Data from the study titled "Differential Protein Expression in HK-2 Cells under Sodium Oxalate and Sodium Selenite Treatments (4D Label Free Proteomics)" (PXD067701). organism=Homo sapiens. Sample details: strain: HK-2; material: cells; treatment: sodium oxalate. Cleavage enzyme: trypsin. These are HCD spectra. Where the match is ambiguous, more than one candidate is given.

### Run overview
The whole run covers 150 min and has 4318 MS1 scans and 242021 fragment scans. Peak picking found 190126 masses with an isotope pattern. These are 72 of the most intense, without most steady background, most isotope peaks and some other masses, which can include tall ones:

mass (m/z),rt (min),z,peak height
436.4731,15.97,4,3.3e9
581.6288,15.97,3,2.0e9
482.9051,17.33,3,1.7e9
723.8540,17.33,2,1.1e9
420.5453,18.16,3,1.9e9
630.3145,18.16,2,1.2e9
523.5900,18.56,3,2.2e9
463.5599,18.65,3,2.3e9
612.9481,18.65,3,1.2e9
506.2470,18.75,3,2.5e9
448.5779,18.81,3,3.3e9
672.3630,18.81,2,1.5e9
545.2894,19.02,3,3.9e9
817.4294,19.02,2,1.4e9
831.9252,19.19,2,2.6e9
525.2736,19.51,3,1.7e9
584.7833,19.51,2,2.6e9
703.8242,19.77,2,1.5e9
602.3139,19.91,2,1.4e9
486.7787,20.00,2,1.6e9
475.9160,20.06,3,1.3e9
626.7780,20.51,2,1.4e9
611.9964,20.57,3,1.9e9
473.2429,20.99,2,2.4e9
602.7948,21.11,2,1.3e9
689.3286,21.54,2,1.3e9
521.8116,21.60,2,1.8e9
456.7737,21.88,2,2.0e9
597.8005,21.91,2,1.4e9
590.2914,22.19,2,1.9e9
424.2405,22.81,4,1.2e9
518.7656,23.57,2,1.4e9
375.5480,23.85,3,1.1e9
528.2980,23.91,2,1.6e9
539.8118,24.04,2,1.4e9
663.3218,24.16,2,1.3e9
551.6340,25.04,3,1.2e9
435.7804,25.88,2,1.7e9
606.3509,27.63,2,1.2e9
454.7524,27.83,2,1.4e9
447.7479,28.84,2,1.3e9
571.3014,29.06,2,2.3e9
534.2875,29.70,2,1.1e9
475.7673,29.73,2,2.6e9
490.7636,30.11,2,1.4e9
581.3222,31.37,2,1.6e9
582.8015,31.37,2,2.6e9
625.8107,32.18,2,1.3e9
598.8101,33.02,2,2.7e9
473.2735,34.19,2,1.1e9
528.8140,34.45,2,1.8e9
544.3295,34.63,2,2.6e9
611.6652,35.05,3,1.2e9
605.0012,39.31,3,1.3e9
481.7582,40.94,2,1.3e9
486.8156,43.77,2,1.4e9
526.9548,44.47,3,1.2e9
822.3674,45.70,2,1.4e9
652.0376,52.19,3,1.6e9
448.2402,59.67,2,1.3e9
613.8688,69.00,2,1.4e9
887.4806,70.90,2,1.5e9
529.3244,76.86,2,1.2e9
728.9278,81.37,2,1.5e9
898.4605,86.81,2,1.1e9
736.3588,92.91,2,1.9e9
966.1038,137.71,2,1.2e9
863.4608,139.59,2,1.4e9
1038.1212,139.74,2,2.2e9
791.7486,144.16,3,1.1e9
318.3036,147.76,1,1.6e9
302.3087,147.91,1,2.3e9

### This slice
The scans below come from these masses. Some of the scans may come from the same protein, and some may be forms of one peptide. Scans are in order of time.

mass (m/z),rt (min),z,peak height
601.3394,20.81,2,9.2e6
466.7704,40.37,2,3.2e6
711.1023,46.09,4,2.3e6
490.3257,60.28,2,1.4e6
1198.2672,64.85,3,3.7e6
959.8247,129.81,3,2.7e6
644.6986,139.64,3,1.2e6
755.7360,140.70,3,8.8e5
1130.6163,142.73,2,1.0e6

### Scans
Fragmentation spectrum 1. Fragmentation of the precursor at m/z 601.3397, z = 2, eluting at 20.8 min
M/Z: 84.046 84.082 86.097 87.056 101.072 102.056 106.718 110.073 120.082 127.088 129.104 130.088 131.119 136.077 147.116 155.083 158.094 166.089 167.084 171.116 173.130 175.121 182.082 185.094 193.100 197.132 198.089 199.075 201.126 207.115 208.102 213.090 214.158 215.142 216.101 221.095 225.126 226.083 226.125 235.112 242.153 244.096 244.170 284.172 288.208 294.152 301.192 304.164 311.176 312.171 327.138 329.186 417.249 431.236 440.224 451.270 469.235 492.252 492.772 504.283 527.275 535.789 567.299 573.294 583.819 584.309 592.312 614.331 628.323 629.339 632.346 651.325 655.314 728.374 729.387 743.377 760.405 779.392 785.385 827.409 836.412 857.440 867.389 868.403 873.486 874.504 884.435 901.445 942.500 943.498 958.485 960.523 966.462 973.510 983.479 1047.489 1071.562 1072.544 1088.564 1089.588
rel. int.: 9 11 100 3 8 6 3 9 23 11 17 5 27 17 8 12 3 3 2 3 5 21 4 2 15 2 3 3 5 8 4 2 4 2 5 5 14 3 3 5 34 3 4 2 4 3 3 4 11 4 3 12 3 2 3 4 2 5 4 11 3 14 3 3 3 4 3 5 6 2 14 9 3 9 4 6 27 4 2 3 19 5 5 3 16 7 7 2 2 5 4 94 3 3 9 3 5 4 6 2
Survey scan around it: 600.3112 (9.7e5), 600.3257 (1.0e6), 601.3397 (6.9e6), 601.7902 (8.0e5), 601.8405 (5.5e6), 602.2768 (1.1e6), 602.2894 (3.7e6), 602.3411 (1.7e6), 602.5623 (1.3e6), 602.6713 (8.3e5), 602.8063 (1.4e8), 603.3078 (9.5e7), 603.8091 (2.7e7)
Annotated peaks:
- 175.121: y1+ +R
- 304.164: y2+ +E
- 417.249: y3+ +I
- 504.283: y4+ +S
- 632.346: y5+ +Q
- 760.405: y6+ +Q
- 873.486: y7+ +I
- 960.523: y8+ +S
- 242.153: b2+ +IQ
- 329.186: b3+ +S
- 158.094: y1-NH3+
- 614.331: y5-H2O+
- 743.377: y6-NH3+
- 943.498: y8-NH3+
- 1071.562: y9-NH3+
- 535.789: y9-H2O++
- 225.126: b2-NH3+
- 311.176: b3-H2O+
- 214.158: a2+
- 301.192: a3+
- 173.130: internal SI-CO
- 198.089: internal QS-H2O
- 201.126: internal SI
- 216.101: internal QS
- 84.046: imm(E-H2O)
- 86.097: imm(L/I)
- 101.072: imm(Q)
- 102.056: imm(E)
ID: IQSIQQSIER
Match probability: 0.99

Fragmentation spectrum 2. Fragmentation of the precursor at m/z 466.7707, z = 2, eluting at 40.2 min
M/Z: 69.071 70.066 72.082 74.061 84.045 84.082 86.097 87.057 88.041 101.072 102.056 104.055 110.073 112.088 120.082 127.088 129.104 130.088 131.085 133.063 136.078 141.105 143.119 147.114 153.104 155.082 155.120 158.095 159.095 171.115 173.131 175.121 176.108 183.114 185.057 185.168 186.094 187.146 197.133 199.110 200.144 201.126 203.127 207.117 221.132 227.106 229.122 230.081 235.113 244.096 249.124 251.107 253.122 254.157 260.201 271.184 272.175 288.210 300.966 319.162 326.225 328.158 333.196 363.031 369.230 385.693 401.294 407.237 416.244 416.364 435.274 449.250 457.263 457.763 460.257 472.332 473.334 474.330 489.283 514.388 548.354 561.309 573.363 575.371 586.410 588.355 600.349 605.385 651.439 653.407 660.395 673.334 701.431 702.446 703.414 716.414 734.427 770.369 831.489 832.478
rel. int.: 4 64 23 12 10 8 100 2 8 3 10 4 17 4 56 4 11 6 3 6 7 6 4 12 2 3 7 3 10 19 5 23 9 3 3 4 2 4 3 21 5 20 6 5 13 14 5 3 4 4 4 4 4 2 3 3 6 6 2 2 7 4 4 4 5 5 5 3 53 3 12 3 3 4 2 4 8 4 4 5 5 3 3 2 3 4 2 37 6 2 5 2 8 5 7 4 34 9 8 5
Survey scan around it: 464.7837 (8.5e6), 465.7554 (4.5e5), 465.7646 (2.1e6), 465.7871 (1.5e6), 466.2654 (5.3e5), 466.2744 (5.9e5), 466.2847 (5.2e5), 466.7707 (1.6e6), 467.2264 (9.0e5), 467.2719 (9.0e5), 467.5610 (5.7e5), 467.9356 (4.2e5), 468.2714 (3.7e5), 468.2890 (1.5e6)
Annotated peaks:
- 175.121: y1+ +R
- 288.210: y2+ +L
- 435.274: y3+ +F
- 605.385: y5+ +GI
- 734.427: y6+ +E
- 831.489: y7+ +P
- 416.244: y7++
- 199.110: b2+ +TP
- 328.158: b3+ +E
- 158.095: y1-NH3+
- 588.355: y5-NH3+
- 716.414: y6-H2O+
- 407.237: y7-H2O++
- 74.061: a1+
- 171.115: a2+
- 457.763: precursor-H2O++
- 227.106: internal PE
- 70.066: imm(P)
- 84.045: imm(E-H2O)
- 86.097: imm(L/I)
- 102.056: imm(E)
- 112.088: imm(R-NH3)
- 120.082: imm(F)
ID: TPEGIFLR
Match probability: 0.99

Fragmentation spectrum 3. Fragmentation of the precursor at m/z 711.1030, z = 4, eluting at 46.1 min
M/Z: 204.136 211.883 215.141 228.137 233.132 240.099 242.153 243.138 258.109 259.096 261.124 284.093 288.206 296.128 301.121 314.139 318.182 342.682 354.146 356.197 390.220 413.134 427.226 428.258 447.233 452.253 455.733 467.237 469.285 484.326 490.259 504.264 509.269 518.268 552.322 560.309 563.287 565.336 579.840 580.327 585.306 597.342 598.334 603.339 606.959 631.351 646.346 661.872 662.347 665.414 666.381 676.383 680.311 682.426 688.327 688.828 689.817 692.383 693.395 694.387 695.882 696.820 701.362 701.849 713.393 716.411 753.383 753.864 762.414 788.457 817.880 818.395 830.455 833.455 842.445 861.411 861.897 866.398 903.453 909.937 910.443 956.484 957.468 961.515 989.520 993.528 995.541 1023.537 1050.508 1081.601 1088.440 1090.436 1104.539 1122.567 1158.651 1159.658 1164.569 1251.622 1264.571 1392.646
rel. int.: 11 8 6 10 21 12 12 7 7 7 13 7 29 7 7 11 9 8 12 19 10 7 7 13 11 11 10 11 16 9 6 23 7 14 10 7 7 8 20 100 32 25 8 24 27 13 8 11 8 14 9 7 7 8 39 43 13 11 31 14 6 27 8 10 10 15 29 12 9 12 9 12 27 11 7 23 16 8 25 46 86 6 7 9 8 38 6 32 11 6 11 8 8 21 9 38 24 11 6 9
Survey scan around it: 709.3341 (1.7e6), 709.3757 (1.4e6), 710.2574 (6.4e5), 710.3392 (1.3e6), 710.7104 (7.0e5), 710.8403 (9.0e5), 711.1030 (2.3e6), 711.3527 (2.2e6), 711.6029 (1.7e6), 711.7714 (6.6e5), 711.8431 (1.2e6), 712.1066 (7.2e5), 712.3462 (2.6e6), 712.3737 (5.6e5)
Annotated peaks:
- 585.306: y5+
- 713.393: y6+ +K
- 842.445: y7+ +E
- 989.520: y8+ +F
- 1104.539: y9+ +D
- 1264.571: y10+ +C(cam)
- 1392.646: y12+ +GA
- 696.820: y12++
- 817.880: y14++ +EL
- 861.411: y15++ +S
- 909.937: y16++ +P
- 606.959: y16+++
- 342.682: b7++
- 910.443: b9+ +PE
- 455.733: b9++
- 1023.537: b10+ +I
- 957.468: y17-H2O++
- 228.137: a3+
- 995.541: a10+
- 242.153: internal LGA
- 296.128: internal PSE-H2O
- 314.139: internal PSE
- 427.226: internal EIPS
- 518.268: internal PPPPE
- 631.351: internal PPPPEI
ID: TPGHPPPPEIPSELGAC(cam)DFEKPESPR
Match probability: 0.90

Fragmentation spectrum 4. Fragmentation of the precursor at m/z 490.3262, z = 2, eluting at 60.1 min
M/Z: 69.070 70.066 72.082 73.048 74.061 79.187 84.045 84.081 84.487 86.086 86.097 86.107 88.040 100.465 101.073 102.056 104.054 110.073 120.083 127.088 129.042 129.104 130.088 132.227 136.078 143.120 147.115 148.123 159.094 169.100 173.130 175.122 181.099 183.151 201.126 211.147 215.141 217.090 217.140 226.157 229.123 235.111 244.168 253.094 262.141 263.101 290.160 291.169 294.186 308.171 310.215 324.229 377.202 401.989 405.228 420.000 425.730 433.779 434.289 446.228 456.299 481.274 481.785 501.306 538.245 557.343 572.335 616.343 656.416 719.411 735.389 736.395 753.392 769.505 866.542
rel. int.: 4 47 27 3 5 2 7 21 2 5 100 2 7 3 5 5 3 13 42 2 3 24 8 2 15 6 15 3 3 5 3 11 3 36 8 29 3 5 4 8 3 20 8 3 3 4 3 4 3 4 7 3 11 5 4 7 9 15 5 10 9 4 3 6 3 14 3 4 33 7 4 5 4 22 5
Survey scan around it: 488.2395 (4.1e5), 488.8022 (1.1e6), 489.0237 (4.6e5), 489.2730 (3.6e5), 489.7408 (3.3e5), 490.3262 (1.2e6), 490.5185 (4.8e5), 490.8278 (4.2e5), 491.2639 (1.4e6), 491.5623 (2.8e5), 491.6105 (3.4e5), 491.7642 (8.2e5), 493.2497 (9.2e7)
Annotated peaks:
- 175.122: y1+ +R
- 456.299: y4+ +PAL
- 557.343: y5+ +T
- 656.416: y6+ +V
- 769.505: y7+ +I
- 866.542: y8+ +P
- 433.779: y8++
- 211.147: b2+ +LP
- 324.229: b3+ +I
- 183.151: a2+
- 169.100: internal PA
- 173.130: internal VT-CO
- 201.126: internal VT
- 310.215: internal PIV
- 70.066: imm(P)
- 72.082: imm(V)
- 74.061: imm(T)
- 86.097: imm(L/I)
ID: LPIVTPALR
Match probability: 0.99

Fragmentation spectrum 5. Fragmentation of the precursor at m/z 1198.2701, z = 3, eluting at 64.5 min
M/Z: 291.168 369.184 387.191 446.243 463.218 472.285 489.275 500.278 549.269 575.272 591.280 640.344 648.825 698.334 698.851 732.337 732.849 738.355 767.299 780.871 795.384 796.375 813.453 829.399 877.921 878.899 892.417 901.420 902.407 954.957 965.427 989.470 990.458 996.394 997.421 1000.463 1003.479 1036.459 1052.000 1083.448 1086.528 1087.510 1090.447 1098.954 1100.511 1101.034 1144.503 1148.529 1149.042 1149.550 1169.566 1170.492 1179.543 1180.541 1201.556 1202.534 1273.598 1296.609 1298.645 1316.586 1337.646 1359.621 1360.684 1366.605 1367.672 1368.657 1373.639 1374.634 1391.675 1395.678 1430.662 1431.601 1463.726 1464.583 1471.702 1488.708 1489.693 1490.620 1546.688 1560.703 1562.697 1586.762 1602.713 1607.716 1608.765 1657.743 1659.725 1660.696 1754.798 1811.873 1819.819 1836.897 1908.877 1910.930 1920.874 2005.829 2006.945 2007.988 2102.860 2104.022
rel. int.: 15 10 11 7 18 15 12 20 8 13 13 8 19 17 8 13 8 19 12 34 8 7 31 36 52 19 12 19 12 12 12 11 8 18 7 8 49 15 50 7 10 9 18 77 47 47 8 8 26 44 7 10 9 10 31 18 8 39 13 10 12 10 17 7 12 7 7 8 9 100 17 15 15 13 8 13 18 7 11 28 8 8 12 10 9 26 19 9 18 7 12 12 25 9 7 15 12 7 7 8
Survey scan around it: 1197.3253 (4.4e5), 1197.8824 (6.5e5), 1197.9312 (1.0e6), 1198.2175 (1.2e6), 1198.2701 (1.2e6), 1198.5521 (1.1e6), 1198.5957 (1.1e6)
Annotated peaks: nothing assigned
ID: no reliable match

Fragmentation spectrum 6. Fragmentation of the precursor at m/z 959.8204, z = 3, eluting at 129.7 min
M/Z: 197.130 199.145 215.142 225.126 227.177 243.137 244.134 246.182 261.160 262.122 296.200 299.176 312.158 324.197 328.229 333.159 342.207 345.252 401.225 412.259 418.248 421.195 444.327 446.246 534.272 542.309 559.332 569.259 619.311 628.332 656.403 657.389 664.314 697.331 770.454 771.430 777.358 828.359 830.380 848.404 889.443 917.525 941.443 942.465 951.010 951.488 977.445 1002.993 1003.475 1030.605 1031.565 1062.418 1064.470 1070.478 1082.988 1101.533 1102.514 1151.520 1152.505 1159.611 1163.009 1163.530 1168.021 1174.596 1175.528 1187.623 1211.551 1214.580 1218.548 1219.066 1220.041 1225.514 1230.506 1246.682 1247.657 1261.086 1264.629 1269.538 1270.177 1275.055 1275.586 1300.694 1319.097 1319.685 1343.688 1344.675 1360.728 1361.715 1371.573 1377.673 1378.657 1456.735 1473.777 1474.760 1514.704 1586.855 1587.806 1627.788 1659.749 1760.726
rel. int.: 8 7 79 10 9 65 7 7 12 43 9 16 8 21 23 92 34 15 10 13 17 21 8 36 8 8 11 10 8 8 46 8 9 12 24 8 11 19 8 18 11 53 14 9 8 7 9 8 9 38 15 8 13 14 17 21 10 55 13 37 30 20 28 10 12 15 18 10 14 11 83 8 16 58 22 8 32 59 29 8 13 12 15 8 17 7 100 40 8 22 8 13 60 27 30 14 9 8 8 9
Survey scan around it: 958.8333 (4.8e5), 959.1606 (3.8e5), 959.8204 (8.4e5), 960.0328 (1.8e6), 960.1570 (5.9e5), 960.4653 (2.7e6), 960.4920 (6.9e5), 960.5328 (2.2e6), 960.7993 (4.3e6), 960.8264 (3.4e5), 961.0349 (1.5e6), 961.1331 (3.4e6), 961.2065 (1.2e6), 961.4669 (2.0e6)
Annotated peaks:
- 569.259: y4+
- 828.359: y6+ +MQ
- 941.443: y7+ +I
- 1070.478: y8+ +E
- 1230.506: y9+ +C(cam)
- 1219.066: y21++
- 1275.586: y22++ +L
- 215.142: b2+ +TL
- 328.229: b3+ +L
- 197.130: b2-H2O+
ID: TLLLTPVGAHLTN(deam)ESVC(cam)EIMQSC(cam)FR
Match probability: 0.60
Other possibilities: TLLLTPVGAHLTNESVC(cam)EIMQSC(cam)FR selected as M+1, 0.15

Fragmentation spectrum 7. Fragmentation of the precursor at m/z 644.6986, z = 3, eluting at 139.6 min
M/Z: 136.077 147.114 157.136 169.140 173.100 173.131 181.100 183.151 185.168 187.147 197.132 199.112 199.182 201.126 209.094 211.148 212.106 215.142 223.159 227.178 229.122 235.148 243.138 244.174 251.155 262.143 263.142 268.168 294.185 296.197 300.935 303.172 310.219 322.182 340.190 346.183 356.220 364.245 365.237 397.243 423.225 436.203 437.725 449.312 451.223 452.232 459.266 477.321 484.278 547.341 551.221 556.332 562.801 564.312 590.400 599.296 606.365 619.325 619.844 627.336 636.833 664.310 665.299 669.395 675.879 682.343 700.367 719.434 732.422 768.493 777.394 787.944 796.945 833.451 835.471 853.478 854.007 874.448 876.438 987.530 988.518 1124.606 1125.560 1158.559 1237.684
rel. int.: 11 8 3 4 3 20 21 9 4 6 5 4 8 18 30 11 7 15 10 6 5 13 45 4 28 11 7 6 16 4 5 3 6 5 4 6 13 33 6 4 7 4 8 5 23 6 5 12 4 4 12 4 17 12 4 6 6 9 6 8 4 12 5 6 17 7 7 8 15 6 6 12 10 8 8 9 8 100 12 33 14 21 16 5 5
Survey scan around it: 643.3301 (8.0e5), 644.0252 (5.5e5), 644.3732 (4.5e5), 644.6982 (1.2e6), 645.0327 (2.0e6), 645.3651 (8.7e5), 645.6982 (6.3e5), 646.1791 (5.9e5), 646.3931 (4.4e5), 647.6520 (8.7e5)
Annotated peaks:
- 147.114: y1+ +K
- 262.143: y2+ +D
- 551.221: y4+ +C(cam)E
- 664.310: y5+ +L
- 777.394: y6+ +L
- 874.448: y7+ +P
- 437.725: y7++
- 987.530: y8+ +L
- 1124.606: y9+ +H
- 562.801: y9++
- 1237.684: y10+ +L
- 619.325: y10++
- 675.879: y11++ +I
- 732.422: y12++ +I
- 796.945: y13++ +E
- 853.478: y14++ +L
- 340.190: b3+ +EPL
- 787.944: y13-H2O++
- 209.094: b2-H2O+
- 322.182: b3-H2O+
- 451.223: b4-H2O+
- 564.312: b5-H2O+
- 199.112: a2+
- 356.220: internal LEI
- 477.321: internal IILH
ID: EPLEIILHLPLLC(cam)EDK
Match probability: 0.99

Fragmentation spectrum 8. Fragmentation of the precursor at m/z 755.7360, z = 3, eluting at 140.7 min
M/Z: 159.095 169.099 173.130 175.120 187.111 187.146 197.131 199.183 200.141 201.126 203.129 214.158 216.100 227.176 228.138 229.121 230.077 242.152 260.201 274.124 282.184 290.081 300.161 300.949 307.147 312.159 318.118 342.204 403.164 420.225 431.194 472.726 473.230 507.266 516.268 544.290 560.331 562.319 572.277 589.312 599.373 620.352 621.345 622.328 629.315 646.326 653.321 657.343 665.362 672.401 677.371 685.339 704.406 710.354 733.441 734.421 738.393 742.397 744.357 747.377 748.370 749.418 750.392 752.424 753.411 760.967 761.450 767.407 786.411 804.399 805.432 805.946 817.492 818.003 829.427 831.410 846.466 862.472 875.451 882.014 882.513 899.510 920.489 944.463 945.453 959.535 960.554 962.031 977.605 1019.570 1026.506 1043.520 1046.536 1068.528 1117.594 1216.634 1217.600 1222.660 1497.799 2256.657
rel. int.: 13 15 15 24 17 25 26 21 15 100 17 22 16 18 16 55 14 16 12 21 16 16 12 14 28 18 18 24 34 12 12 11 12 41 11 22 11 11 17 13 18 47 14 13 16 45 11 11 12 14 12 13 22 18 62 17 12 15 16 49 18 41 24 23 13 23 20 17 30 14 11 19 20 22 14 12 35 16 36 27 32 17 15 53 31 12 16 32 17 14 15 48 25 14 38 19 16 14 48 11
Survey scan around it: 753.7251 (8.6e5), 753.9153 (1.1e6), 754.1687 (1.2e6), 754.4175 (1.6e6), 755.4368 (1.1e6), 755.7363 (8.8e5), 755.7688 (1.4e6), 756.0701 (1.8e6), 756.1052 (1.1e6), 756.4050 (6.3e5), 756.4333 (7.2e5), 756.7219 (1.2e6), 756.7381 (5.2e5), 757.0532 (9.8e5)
Annotated peaks:
- 307.147: y2+ +C(cam)K
- 420.225: y3+ +L
- 507.266: y4+ +S
- 620.352: y5+ +I
- 733.441: y6+ +I
- 960.554: y8+ +NL
- 1222.660: y10+ +FD
- 201.126: b2+ +IS
- 572.277: b5+ +AHY
- 629.315: b6+ +G
- 742.397: b7+ +L
- 829.427: b8+ +S
- 944.463: b9+ +D
- 472.726: b9++
- 1043.520: b10+ +V
- 653.321: b12++ +FD
- 710.354: y12-NH3++
- 753.411: y13-H2O++
- 920.489: y16-NH3++
- 173.130: a2+
- 544.290: a5+
- 473.230: b9++ iso1
ID: ISAHYGLSDVFDNLIISLC(cam)K
Match probability: 0.99

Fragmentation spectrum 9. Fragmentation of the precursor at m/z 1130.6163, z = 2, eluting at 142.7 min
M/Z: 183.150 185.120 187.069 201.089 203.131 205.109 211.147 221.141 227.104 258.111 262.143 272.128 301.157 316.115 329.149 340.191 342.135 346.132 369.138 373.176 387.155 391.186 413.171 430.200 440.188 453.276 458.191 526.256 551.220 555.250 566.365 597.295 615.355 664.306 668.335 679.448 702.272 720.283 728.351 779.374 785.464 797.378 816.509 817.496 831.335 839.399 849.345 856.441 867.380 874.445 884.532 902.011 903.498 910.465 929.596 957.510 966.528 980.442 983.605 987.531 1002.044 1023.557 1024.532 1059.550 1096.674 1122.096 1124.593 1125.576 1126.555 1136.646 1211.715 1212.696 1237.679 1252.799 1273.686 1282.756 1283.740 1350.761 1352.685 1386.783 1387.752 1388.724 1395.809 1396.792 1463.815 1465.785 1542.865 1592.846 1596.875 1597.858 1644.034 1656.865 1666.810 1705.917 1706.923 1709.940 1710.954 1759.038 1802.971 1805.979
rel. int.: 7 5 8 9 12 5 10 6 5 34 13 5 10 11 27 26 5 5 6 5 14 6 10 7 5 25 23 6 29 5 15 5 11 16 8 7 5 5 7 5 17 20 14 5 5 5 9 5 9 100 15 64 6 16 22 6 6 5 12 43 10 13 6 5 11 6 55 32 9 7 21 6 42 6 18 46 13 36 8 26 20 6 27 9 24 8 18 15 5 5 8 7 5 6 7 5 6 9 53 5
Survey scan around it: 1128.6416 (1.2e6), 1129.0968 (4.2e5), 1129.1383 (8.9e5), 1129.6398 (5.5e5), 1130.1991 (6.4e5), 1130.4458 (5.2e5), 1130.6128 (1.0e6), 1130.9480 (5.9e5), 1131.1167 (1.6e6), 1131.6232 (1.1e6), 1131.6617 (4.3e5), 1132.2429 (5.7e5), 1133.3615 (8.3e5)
Against scan 7, the neutral mass is about 328.14 Da heavier. Recurring here: scan 7's y2+, y4+, y5+, y7+, y8+, y9+ and y10+. Shifted by that mass: that scan's b3+ to 668.335 (b7+ here).
Annotated peaks:
- 262.143: y2+ +DK
- 391.186: y3+ +E
- 551.220: y4+ +C(cam)
- 664.306: y5+ +L
- 874.445: y7+ +PL
- 987.531: y8+ +L
- 1124.593: y9+ +H
- 1237.679: y10+ +L
- 1350.761: y11+ +I
- 902.011: y15++
- 966.528: y16++ +E
- 1002.044: y17++ +A
- 258.111: b3+ +AAD
- 329.149: b4+ +A
- 458.191: b5+ +E
- 555.250: b6+ +P
- 668.335: b7+ +L
- 797.378: b8+ +E
- 910.465: b9+ +I
- 1023.557: b10+ +I
- 1136.646: b11+ +L
- 1273.686: b12+ +H
- 1386.783: b13+ +L
- 373.176: y3-H2O+
- 856.441: y7-H2O+
- 440.188: b5-H2O+
- 779.374: b8-H2O+
- 301.157: a4+
- 430.200: a5+
- 1122.096: precursor-NH3++
- 183.150: internal PL-CO
- 201.089: internal AE
- 211.147: internal PL
- 227.104: internal EP
- 340.191: internal EPL
- 387.155: internal ADAE
- 413.171: internal DAEP
- 453.276: internal PLEI
- 566.365: internal PLEII
- 679.448: internal PLEIIL
ID: AADAEPLEIILHLPLLC(cam)EDK
Match probability: 0.99

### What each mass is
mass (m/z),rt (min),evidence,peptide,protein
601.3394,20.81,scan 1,IQSIQQSIER,SNU13
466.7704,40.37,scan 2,TPEGIFLR,GBF1
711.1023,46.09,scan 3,TPGHPPPPEIPSELGAC(cam)DFEKPESPR,GBF1
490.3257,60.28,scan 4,LPIVTPALR,KPNA2
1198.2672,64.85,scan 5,unknown,-
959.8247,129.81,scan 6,TLLLTPVGAHLTN(deam)ESVC(cam)EIMQSC(cam)FR (uncertain),"GBF1, if the peptide is right"
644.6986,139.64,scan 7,EPLEIILHLPLLC(cam)EDK,SNU13
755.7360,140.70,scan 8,ISAHYGLSDVFDNLIISLC(cam)K,GBF1
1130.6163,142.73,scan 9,AADAEPLEIILHLPLLC(cam)EDK,SNU13

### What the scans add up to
- Scans 1, 7 and 9: 3 peptides of NHP2-like protein 1 (SNU13, P55769). These scans cover residues 57-76 and 116-125 of its 128 residues.
- Scans 2, 3 and 8: 3 peptides of Golgi-specific brefeldin A-resistance guanine nucleotide exchange factor 1 (GBF1, Q92538). These scans cover residues 910-917, 965-984 and 1751-1776 of its 1860 residues. Scan 6 may belong here too.